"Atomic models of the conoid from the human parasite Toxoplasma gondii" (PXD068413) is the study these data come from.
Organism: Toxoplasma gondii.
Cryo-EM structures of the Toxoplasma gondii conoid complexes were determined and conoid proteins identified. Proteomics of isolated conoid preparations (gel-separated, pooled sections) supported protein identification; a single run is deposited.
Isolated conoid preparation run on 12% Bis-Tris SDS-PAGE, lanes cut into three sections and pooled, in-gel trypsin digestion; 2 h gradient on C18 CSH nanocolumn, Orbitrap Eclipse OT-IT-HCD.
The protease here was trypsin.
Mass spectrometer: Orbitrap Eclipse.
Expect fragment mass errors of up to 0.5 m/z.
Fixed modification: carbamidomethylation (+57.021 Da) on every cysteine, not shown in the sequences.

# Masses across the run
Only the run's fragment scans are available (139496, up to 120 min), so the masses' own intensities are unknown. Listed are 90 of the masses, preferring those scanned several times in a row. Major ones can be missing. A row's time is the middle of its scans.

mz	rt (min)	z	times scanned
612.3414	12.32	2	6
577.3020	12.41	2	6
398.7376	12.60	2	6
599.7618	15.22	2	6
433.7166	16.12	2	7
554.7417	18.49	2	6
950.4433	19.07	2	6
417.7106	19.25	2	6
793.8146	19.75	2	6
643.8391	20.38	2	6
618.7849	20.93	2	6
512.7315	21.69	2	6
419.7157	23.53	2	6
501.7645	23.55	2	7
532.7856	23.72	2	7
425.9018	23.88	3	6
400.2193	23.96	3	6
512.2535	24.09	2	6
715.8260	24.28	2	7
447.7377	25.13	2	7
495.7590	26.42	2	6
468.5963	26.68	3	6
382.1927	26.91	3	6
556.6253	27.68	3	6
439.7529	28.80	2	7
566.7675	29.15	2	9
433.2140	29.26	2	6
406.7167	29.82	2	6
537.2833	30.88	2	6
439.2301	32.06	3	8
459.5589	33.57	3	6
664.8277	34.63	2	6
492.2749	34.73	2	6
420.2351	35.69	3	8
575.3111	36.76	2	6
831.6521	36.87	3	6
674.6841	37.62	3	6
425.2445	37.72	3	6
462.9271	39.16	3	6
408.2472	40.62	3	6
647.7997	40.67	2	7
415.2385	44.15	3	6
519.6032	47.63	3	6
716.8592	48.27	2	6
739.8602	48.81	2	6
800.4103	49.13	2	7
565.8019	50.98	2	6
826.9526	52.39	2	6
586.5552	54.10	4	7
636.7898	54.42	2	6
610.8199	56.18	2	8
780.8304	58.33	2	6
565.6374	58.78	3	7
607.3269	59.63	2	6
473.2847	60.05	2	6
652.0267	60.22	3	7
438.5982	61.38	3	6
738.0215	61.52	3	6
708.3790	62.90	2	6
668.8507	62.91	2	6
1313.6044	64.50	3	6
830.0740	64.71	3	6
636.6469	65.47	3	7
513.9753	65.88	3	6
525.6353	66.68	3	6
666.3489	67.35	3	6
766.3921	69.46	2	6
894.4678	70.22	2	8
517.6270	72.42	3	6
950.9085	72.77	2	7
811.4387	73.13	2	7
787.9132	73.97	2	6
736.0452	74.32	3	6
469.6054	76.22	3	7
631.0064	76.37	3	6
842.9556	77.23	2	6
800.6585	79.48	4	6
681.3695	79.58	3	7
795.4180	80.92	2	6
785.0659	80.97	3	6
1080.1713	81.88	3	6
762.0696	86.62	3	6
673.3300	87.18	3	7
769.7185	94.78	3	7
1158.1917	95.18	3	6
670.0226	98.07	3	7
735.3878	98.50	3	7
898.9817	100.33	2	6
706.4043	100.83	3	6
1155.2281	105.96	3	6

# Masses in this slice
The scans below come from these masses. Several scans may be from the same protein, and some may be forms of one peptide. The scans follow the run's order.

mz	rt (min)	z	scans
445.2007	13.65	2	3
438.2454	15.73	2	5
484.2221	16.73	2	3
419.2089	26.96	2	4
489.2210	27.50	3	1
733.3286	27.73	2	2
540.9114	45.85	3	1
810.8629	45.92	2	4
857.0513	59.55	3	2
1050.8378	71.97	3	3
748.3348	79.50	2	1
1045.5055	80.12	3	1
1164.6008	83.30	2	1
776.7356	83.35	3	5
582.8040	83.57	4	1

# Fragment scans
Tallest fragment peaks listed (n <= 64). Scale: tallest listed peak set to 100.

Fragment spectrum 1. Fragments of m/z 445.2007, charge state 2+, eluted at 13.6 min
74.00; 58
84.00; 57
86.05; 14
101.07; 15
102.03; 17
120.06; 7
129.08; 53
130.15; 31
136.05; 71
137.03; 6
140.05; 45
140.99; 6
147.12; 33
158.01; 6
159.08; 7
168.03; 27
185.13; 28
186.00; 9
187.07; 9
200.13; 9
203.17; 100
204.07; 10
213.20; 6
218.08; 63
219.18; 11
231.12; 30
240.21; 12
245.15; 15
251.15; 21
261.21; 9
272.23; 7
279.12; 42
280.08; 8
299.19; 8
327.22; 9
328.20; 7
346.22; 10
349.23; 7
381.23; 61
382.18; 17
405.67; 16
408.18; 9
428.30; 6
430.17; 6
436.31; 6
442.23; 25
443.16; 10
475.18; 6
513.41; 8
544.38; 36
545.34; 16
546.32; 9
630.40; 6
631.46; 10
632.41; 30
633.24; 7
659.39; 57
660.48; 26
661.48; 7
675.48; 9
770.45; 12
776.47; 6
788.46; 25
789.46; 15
Annotated peaks:
74.00 a1
129.08 y1-H2O
136.05 imm. Y
147.12 y1
200.13 y2-H2O
203.17 a2
213.20 b2-H2O
218.08 y2
231.12 b2
346.22 b3
381.23 y3
382.18 y3 13C
436.31 precursor-H2O^2
544.38 y4
545.34 y4 13C
659.39 y5
660.48 y5 13C
770.45 y6-H2O
788.46 y6
789.46 y6 13C
Proposed peptide: TEDYYAK, probability 98%

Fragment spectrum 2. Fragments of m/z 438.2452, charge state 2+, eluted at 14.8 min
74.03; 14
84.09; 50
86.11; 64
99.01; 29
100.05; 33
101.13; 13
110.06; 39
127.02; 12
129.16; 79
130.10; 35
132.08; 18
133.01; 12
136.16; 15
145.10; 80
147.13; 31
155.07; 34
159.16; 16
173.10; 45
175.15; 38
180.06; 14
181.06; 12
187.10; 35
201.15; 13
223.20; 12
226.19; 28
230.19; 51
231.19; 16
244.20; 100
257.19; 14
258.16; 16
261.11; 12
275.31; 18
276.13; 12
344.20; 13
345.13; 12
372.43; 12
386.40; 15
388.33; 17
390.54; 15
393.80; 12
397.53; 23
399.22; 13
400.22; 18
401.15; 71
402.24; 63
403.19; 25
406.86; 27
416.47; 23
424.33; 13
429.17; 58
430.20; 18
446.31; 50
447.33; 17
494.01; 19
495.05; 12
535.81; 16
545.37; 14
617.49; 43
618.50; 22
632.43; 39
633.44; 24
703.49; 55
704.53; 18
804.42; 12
Annotated peaks:
86.11 imm. L/I
129.16 y1-H2O
145.10 a2
147.13 y1
155.07 b2-H2O
173.10 b2
226.19 b3-H2O or y2-H2O
244.20 y2 or b3
429.17 precursor-H2O^2
545.37 y5
632.43 y6
703.49 y7
704.53 y7 13C
804.42 y8
Proposed peptide: ATASTSLPK, probability 99%

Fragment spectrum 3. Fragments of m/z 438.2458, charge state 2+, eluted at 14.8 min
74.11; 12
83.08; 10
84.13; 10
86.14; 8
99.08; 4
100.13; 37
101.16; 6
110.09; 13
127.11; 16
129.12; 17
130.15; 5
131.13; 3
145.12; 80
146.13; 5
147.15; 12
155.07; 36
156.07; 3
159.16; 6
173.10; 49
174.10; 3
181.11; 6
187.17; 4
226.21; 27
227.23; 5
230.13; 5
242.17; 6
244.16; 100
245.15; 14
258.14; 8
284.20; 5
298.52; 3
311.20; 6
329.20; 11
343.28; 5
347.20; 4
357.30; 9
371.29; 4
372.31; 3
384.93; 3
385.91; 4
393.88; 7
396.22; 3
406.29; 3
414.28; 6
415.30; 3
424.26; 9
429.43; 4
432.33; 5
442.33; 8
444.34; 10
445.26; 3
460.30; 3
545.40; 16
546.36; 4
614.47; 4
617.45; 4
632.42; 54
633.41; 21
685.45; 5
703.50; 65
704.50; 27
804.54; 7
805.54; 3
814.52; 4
Same precursor as scan 2 and at about the same time. The peaks in common include scan 2's b2, y1, y5, y6, y7 and y8.
Annotated peaks:
86.14 imm. L/I
129.12 y1-H2O
145.12 a2
147.15 y1
155.07 b2-H2O
173.10 b2
226.21 b3-H2O or y2-H2O
244.16 y2 or b3
357.30 y3
414.28 b5-H2O
432.33 b5
444.34 y4
445.26 y4 13C
545.40 y5
546.36 y5 13C
632.42 y6
633.41 y6 13C
685.45 y7-H2O
703.50 y7
704.50 y7 13C
804.54 y8
805.54 y8 13C
Proposed peptide: ATASTSLPK, probability 99%

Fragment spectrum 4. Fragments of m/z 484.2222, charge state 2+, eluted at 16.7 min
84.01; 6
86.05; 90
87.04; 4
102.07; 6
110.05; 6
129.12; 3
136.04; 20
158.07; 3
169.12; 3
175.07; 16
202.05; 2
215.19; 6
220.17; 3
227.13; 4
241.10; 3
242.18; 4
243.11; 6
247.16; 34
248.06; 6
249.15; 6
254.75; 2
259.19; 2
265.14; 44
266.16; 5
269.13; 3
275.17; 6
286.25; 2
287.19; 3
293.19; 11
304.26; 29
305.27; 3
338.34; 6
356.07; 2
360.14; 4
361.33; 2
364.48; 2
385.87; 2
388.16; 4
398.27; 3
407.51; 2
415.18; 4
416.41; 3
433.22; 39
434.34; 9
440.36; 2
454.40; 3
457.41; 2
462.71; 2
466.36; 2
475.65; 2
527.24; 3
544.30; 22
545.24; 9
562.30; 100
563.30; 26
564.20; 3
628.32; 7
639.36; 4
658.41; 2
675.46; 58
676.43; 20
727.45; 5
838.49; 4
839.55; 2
Annotated peaks:
86.05 imm. L/I
102.07 a1
136.04 imm. Y
175.07 y1
265.14 a2
275.17 b2-H2O
286.25 y2-H2O
287.19 y2-NH3
293.19 b2
304.26 y2
388.16 b3-H2O
433.22 y3
434.34 y3 13C
544.30 y4-H2O
562.30 y4
563.30 y4 13C
658.41 y5-NH3
675.46 y5
676.43 y5 13C
838.49 y6
839.55 y6 13C
Proposed peptide: EYIEEER, probability 99%

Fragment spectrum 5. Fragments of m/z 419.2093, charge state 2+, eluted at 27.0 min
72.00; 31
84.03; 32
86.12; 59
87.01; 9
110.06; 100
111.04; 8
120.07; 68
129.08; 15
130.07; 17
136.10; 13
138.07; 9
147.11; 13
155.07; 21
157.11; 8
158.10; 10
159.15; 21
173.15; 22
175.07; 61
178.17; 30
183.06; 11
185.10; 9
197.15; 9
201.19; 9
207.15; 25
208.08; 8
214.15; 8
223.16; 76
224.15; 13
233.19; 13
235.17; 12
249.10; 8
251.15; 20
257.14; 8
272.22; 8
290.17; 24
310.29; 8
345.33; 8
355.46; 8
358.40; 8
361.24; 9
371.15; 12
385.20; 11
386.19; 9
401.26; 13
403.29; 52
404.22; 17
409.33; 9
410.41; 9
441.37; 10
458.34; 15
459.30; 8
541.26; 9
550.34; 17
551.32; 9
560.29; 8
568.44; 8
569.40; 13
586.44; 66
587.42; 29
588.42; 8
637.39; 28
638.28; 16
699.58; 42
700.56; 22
Annotated peaks:
86.12 imm. L/I
120.07 imm. F
157.11 y1-H2O
158.10 y1-NH3
173.15 a2
175.07 y1
183.06 b2-H2O
201.19 b2
290.17 y2
310.29 y5-H2O^2
385.20 y3-H2O
403.29 y3
404.22 y3 13C
410.41 precursor-H2O^2
550.34 y4
637.39 y5
638.28 y5 13C
Proposed peptide: EASFLDR, probability 99%

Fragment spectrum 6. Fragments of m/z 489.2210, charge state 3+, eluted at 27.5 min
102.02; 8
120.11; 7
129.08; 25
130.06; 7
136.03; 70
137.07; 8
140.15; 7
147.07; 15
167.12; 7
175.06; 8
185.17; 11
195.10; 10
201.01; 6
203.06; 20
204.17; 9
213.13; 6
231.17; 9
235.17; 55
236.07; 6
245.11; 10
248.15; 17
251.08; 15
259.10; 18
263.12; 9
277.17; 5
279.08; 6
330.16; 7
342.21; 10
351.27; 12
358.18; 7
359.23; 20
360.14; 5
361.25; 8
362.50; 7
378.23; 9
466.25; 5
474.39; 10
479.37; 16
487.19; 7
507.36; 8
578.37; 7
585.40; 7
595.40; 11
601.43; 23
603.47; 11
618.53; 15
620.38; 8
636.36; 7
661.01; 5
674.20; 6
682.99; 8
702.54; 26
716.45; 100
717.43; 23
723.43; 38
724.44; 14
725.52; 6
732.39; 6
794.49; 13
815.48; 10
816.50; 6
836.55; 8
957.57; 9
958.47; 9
Compared with scan 1, the neutral mass is about 576.25 Da heavier. Recurring here: scan 1's b2 and y1. Moved by the same mass: that scan's y2 to 794.49 (y7 here), y3 to 957.57 (y8 here).
Annotated peaks:
120.11 imm. F
129.08 y1-H2O
136.03 imm. Y
147.07 y1
203.06 a2
204.17 y2
213.13 b2-H2O
231.17 b2
351.27 y3
362.50 y6^2
466.25 y4
479.37 y8^2
578.37 y5-NH3
595.40 y5
618.53 y10^2
682.99 y11^2
723.43 y6
724.44 y6 13C
794.49 y7
957.57 y8
Proposed peptide: TEDYYAKEDFGK, probability 99%

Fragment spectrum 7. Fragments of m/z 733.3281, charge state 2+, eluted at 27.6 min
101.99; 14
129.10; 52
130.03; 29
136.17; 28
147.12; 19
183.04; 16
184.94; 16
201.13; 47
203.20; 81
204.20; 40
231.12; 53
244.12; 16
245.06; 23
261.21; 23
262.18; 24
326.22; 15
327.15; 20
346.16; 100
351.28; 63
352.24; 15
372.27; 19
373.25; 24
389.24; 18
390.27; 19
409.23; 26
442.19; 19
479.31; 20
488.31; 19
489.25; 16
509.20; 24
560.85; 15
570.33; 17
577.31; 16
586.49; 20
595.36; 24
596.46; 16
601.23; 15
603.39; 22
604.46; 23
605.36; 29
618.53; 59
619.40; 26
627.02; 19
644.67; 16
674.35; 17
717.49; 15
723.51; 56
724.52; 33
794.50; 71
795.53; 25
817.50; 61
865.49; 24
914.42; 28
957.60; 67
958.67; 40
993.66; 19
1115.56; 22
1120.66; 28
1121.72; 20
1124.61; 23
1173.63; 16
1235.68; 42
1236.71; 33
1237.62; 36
The same neutral mass as scan 6, at another charge and at about the same time. Shared peaks include that scan's y1, y3, y5, y6, y7, y8, y8^2 and y10^2.
Annotated peaks:
129.10 y1-H2O
136.17 imm. Y
147.12 y1
203.20 a2
231.12 b2
346.16 b3
351.28 y3
352.24 y3 13C
479.31 y8^2
509.20 b4
560.85 y9^2
577.31 y5-H2O
595.36 y5
618.53 y10^2
723.51 y6
794.50 y7
795.53 y7 13C
957.60 y8
958.67 y8 13C
1115.56 b9
1120.66 y9
1121.72 y9 13C
1235.68 y10
1236.71 y10 13C
Proposed peptide: TEDYYAKEDFGK, probability 99%

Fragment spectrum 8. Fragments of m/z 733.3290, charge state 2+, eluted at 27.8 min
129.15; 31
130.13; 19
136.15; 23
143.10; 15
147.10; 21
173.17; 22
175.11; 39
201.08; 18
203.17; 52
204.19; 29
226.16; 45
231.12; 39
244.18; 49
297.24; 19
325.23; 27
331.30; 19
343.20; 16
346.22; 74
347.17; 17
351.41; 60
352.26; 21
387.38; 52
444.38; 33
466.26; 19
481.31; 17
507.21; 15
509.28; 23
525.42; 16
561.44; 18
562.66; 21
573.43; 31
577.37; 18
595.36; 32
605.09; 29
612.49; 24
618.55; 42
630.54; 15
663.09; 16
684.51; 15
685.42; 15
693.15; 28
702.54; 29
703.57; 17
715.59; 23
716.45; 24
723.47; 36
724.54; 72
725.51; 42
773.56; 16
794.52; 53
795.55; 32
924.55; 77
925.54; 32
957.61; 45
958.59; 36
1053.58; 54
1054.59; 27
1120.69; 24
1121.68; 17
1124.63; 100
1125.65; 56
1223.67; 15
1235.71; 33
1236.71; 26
The same precursor as scan 7 and at about the same time. The peaks in common include scan 7's y3, y5, y6, y7, y8, y9, y10 and y10^2.
Annotated peaks:
129.15 y1-H2O
136.15 imm. Y
147.10 y1
203.17 a2
204.19 y2
231.12 b2
346.22 b3
351.41 y3
466.26 y4
481.31 a4
509.28 b4
577.37 y5-H2O
595.36 y5
618.55 y10^2
723.47 y6
724.54 precursor-H2O^2
794.52 y7
795.55 y7 13C
957.61 y8
1120.69 y9
1121.68 y9 13C
1235.71 y10
1236.71 y10 13C
Proposed peptide: TEDYYAKEDFGK, probability 99%

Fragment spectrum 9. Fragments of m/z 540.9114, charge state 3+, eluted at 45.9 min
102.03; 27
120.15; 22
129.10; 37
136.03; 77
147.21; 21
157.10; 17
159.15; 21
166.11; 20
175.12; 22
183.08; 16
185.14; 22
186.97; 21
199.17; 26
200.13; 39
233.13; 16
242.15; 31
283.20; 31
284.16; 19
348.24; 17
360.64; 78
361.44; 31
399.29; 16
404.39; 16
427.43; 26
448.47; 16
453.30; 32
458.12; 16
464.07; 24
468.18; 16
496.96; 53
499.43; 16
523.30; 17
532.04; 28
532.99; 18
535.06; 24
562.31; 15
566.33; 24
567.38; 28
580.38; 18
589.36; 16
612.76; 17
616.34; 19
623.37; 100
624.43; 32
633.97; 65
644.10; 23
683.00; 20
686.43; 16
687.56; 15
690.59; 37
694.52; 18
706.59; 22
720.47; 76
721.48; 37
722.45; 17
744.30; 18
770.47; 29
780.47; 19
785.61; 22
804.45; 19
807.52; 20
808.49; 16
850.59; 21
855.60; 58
Annotated peaks:
136.03 imm. Y
175.12 y1
233.13 b2-H2O
404.39 y7^2
453.30 y3
535.06 precursor-H2O^3
566.33 y4
580.38 b5-H2O
623.37 y5
624.43 y5 13C
720.47 y6
721.48 y6 13C
807.52 y7
Proposed peptide: YSSPYSESPGIYDR, probability 90%

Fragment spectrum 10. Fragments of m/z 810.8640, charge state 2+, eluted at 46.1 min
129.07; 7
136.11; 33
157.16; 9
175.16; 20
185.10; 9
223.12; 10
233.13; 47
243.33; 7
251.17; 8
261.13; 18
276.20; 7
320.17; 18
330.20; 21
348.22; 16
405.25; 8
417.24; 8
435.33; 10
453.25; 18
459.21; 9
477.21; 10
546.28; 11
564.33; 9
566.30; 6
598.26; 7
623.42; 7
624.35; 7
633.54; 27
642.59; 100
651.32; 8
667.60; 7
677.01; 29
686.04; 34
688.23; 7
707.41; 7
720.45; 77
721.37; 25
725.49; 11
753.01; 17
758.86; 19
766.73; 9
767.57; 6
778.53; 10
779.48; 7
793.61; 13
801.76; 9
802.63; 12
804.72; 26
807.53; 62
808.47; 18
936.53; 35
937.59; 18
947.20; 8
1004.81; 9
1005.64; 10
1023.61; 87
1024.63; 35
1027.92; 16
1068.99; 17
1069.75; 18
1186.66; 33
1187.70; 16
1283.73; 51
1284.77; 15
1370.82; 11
The same neutral mass as scan 9, at another charge and at about the same time. Recurring here: scan 9's y1, y3, y4, y5, y6 and y7.
Annotated peaks:
157.16 y1-H2O
175.16 y1
223.12 a2
233.13 b2-H2O
251.17 b2
320.17 b3-H2O
417.24 b4-H2O
435.33 b4
453.25 y3
566.30 y4
598.26 b5
623.42 y5
633.54 y11-H2O^2
642.59 y11^2
677.01 y12-H2O^2
686.04 y12^2
720.45 y6
721.37 y6 13C
801.76 precursor-H2O^2
807.53 y7
808.47 y7 13C
936.53 y8
937.59 y8 13C
1005.64 y9-H2O
1023.61 y9
1024.63 y9 13C
1186.66 y10
1187.70 y10 13C
1283.73 y11
1284.77 y11 13C
1370.82 y12
Proposed peptide: YSSPYSESPGIYDR, probability 99%

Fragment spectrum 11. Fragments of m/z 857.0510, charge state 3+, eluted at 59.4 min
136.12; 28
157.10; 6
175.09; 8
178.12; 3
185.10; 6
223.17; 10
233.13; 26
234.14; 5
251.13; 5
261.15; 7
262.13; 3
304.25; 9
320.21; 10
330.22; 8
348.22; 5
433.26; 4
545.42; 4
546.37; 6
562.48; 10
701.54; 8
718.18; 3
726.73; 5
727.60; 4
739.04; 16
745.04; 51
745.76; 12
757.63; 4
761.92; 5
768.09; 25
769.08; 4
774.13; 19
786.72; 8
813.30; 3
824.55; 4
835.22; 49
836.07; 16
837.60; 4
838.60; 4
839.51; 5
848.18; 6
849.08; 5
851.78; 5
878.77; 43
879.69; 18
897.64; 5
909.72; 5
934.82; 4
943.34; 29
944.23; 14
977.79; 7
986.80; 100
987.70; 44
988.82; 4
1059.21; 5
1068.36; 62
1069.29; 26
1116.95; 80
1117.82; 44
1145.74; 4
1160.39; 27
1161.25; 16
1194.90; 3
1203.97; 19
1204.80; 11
Relative to scan 10, the neutral mass is about 948.42 Da heavier. Recurring here: scan 10's b2 and y1. Moved by the same mass, divided by the ion's charge: that scan's y11^2 to 1116.95 (y18^2 here), y12^2 to 1160.39 (y19^2 here).
Annotated peaks:
136.12 imm. Y
157.10 y1-H2O
175.09 y1
223.17 a2
233.13 b2-H2O
251.13 b2
304.25 y2
320.21 b3-H2O
433.26 y3
562.48 y8^2 or y4
701.54 y10^2
745.04 y18^3
774.13 y19^3
786.72 y12^2
835.22 y13^2
878.77 y14^2
943.34 y15^2
986.80 y16^2
1068.36 y17^2
1116.95 y18^2
1160.39 y19^2
1203.97 y20^2
Proposed peptide: YSSPYSESPGIYDREYIEEER, probability 99%

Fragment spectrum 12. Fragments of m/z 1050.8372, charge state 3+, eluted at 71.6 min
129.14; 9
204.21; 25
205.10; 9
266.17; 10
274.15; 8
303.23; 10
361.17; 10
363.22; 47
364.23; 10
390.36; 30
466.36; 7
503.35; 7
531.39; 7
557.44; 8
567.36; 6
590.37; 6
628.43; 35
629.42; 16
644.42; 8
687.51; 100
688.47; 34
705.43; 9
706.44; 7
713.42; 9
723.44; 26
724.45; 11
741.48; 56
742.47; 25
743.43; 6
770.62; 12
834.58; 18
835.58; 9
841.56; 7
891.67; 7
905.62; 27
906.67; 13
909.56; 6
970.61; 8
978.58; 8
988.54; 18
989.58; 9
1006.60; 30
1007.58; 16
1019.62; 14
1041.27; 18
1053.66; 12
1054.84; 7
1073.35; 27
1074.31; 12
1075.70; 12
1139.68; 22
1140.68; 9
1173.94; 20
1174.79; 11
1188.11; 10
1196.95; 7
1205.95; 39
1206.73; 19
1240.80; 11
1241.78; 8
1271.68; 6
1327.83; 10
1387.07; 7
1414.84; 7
Annotated peaks:
129.14 y1-H2O
204.21 y2
274.15 b3-H2O
303.23 y3
361.17 b4-H2O
390.36 y4
503.35 y5
590.37 y6
644.42 b14^2
687.51 y7
688.47 y7 13C
713.42 a8
723.44 b8-H2O
724.45 b8-H2O 13C
741.48 b8
742.47 b8 13C
834.58 y8
835.58 y8 13C
905.62 y9
906.67 y9 13C
978.58 a11
988.54 b11-H2O
989.58 b11-H2O 13C
1006.60 b11
1007.58 b11 13C
1041.27 b23-H2O^2
1073.35 y22^2
1075.70 a12
1139.68 y11
1140.68 y11 13C
1205.95 y25^2
1240.80 y12
1241.78 y12 13C
1327.83 y13
1387.07 y29^2
1414.84 y14
Proposed peptide: GFSSPPPAPPAPPSTSSSSSSTSFAM[Oxidation]PSLSVGK, probability 99%

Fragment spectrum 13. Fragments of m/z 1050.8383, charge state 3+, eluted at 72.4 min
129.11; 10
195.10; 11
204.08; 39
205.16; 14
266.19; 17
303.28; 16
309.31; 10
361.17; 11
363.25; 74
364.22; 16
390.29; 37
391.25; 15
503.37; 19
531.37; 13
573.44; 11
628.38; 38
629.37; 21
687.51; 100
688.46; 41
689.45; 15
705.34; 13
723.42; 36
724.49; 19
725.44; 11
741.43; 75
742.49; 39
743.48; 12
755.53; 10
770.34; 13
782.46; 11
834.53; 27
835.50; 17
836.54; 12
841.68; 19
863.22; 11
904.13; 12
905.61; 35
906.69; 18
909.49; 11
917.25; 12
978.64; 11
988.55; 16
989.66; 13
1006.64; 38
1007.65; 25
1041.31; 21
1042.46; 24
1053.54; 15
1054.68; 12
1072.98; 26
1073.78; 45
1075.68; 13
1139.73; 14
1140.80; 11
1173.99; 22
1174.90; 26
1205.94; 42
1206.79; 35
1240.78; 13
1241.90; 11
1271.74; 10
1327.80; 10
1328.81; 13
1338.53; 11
Same precursor as scan 12. Recurring here: that scan's y7, y8, y9, y11, y12, y13, y22^2 and y25^2.
Annotated peaks:
129.11 y1-H2O
204.08 y2
303.28 y3
361.17 b4-H2O
390.29 y4
503.37 y5
573.44 y6-NH3 or b6
687.51 y7
688.46 y7 13C
723.42 b8-H2O
724.49 b8-H2O 13C
741.43 b8
742.49 b8 13C
834.53 y8
835.50 y8 13C
905.61 y9
906.69 y9 13C
988.55 b11-H2O
1006.64 b22^2 or b11
1072.98 y22^2
1139.73 y11
1140.80 y11 13C
1205.94 y25^2
1240.78 y12
1241.90 y12 13C
1327.80 y13
1338.53 y28^2
Proposed peptide: GFSSPPPAPPAPPSTSSSSSSTSFAM[Oxidation]PSLSVGK, probability 90%

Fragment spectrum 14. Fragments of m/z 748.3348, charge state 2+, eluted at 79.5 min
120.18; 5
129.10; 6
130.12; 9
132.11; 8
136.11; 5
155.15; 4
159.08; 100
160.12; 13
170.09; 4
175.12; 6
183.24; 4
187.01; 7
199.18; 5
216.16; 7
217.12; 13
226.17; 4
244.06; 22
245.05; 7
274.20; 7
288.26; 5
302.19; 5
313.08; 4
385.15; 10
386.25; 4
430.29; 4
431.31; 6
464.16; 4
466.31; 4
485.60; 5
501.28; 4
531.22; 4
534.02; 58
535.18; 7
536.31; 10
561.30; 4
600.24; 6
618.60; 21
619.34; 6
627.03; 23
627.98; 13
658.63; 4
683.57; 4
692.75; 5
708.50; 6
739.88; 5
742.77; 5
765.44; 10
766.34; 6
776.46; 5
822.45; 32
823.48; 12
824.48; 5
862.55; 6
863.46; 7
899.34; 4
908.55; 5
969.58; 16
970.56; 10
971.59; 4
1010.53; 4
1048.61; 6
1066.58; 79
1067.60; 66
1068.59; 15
Annotated peaks:
120.18 imm. F
129.10 y1-H2O
130.12 y1-NH3
159.08 imm. W
216.16 a2
226.17 b2-H2O
244.06 b2
274.20 y3-NH3
430.29 b3
431.31 y5-H2O
534.02 y12^2
536.31 y6
627.03 y13^2
708.50 y8
765.44 y9
766.34 y9 13C
822.45 y10
823.48 y10 13C
969.58 y11
970.56 y11 13C
1048.61 y12-H2O
1066.58 y12
1067.60 y12 13C
Proposed peptide: GWWPFGGGDSSASGK, probability 99%

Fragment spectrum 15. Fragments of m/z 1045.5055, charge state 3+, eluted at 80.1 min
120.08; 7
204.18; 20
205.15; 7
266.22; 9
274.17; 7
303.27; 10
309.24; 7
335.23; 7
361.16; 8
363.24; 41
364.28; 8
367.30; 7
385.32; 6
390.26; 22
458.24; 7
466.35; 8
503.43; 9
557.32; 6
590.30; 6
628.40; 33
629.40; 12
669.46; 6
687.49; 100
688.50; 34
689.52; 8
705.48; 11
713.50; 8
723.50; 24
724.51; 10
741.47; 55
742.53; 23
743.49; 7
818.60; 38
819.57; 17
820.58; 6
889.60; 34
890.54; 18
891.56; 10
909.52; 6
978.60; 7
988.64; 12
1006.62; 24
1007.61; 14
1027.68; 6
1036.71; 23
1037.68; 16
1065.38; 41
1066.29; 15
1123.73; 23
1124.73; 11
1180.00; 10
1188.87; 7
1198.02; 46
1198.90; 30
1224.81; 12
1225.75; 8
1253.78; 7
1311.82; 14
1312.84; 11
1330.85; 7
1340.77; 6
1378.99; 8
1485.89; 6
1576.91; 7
Relative to scan 12, the neutral mass is about 16.00 Da lighter. Shared peaks include that scan's b8, b11, y2, y3, y4, y5 and y7. Moved by the same mass, divided by the ion's charge: that scan's y8 to 818.60, y9 to 889.60, y11 to 1123.73, y13 to 1311.82, y22^2 to 1065.38.
Annotated peaks:
120.08 imm. F
204.18 y2
274.17 b3-H2O
303.27 y3
390.26 y4
458.24 b5-H2O
503.43 y5
669.46 y7-H2O
687.49 y7
688.50 y7 13C
713.50 a8
723.50 b8-H2O
724.51 b8-H2O 13C
741.47 b8
742.53 b8 13C
818.60 y8
819.57 y8 13C
889.60 y9
890.54 y9 13C
978.60 a11
988.64 b11-H2O
1006.62 b11
1007.61 b11 13C
1036.71 y10
1037.68 y10 13C
1065.38 y22^2
1123.73 y11
1124.73 y11 13C
1188.87 y25-H2O^2
1198.02 y25^2
1224.81 y12 or b26^2
1311.82 y13
1312.84 y13 13C
1378.99 y29^2
Proposed peptide: GFSSPPPAPPAPPSTSSSSSSTSFAMPSLSVGK, probability 99%

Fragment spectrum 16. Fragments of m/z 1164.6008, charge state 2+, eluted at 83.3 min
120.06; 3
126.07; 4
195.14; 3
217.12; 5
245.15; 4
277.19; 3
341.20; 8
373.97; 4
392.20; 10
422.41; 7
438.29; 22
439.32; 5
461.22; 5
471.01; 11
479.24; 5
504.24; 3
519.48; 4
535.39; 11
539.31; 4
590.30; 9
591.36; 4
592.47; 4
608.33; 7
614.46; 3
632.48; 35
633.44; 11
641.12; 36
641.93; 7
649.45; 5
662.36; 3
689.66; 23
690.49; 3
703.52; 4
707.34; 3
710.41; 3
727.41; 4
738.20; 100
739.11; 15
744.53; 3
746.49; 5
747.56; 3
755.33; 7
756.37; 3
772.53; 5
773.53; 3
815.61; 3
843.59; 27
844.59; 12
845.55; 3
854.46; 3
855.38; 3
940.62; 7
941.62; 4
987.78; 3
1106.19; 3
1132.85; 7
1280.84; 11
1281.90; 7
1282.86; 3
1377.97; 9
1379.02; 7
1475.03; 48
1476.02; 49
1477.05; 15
Annotated peaks:
120.06 imm. F
217.12 b2
341.20 y3
438.29 y4
439.32 y4 13C
461.22 b4-H2O
479.24 b4
535.39 y5
590.30 b5-H2O
591.36 b5-H2O 13C
592.47 y13^2
608.33 b5
614.46 y6-H2O
632.48 y6
633.44 y6 13C
641.12 y14^2
689.66 y15^2
703.52 y7
727.41 a6
738.20 y16^2
755.33 b6
756.37 b6 13C
854.46 b7
987.78 y11
1280.84 y14
1281.90 y14 13C
1377.97 y15
1379.02 y15 13C
1475.03 y16
1476.02 y16 13C
Proposed peptide: SEFDEFVPPPPVGGAVAPPPPPK, probability 99%

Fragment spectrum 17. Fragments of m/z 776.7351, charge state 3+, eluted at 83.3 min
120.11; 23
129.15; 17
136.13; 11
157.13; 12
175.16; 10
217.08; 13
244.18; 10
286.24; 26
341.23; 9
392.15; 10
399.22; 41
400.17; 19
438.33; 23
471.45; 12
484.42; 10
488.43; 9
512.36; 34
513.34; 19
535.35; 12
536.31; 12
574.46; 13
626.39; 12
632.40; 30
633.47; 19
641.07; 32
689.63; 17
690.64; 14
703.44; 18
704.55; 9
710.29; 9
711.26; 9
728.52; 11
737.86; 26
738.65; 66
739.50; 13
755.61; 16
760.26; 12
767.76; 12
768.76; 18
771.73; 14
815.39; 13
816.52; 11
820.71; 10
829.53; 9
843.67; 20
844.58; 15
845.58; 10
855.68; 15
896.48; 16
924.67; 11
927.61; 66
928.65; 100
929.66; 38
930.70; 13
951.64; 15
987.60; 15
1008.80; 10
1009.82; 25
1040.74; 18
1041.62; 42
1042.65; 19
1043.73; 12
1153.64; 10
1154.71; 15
The same neutral mass as scan 16, at another charge and at about the same time. The peaks in common include scan 16's y4, y5, y6, y7, y11, y14^2, y15^2 and y16^2.
Annotated peaks:
120.11 imm. F
129.15 y1-H2O
217.08 b2
244.18 y2
341.23 y3
438.33 y4
535.35 y5
632.40 y6
641.07 y14^2
689.63 y15^2
703.44 y7
704.55 y7 13C
728.52 b14^2
737.86 y16^2
951.64 b8
987.60 y11
Proposed peptide: SEFDEFVPPPPVGGAVAPPPPPK, probability 99%

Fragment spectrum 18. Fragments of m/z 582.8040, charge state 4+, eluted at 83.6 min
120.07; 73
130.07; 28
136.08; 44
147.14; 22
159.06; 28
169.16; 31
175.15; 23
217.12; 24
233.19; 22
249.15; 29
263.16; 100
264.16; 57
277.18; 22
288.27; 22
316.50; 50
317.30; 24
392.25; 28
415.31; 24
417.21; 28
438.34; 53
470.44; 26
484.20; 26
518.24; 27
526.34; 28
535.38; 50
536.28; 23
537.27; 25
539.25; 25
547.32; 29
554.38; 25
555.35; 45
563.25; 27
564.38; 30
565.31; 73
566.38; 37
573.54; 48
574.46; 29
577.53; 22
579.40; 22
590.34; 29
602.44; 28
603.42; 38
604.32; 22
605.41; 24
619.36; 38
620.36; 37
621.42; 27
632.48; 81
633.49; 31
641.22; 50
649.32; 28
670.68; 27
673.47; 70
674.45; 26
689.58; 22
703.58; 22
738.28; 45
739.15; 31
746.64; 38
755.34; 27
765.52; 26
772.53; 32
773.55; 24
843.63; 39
Same neutral mass as scan 16, in a different charge state and at about the same time. The peaks in common include scan 16's b6, y4, y5, y6, y7, y14^2, y15^2 and y16^2.
Annotated peaks:
120.07 imm. F
130.07 y1-NH3
147.14 y1
217.12 b2
438.34 y4
535.38 y5
536.28 y5 13C
590.34 b5-H2O
632.48 y6
633.49 y6 13C
641.22 y14^2
689.58 y15^2
703.58 y7
738.28 y16^2
755.34 b6
Proposed peptide: SEFDEFVPPPPVGGAVAPPPPPK, probability 90%

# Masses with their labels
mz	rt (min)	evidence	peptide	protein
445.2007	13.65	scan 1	TEDYYAK	Reactive oxygen species modulator 1 (A0A125YU08)
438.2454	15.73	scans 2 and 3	ATASTSLPK	Reactive oxygen species modulator 1 (A0A125YU08)
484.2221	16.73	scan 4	EYIEEER	Reactive oxygen species modulator 1 (A0A125YU08)
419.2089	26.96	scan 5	EASFLDR	Reactive oxygen species modulator 1 (A0A125YU08)
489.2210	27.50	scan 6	TEDYYAKEDFGK	Reactive oxygen species modulator 1 (A0A125YU08)
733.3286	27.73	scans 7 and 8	TEDYYAKEDFGK	Reactive oxygen species modulator 1 (A0A125YU08)
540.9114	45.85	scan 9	YSSPYSESPGIYDR	Reactive oxygen species modulator 1 (A0A125YU08)
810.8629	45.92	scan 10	YSSPYSESPGIYDR	Reactive oxygen species modulator 1 (A0A125YU08)
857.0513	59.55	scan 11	YSSPYSESPGIYDREYIEEER	Reactive oxygen species modulator 1 (A0A125YU08)
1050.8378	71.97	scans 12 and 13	GFSSPPPAPPAPPSTSSSSSSTSFAM[Oxidation]PSLSVGK	Reactive oxygen species modulator 1 (A0A125YU08)
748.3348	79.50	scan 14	GWWPFGGGDSSASGK	Reactive oxygen species modulator 1 (A0A125YU08)
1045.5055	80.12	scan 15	GFSSPPPAPPAPPSTSSSSSSTSFAMPSLSVGK	Reactive oxygen species modulator 1 (A0A125YU08)
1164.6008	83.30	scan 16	SEFDEFVPPPPVGGAVAPPPPPK	Reactive oxygen species modulator 1 (A0A125YU08)
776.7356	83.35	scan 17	SEFDEFVPPPPVGGAVAPPPPPK	Reactive oxygen species modulator 1 (A0A125YU08)
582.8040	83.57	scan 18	SEFDEFVPPPPVGGAVAPPPPPK	Reactive oxygen species modulator 1 (A0A125YU08)

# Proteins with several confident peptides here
- Scans 1, 2, 3, 4, 5, 6, 7, 8, 9, 10, 11, 12, 13, 14, 15, 16, 17 and 18: 10 peptides of Reactive oxygen species modulator 1 (TGME49_316140, A0A125YU08). These scans cover residues 2-48, 63-128 and 136-142 of its 263 residues.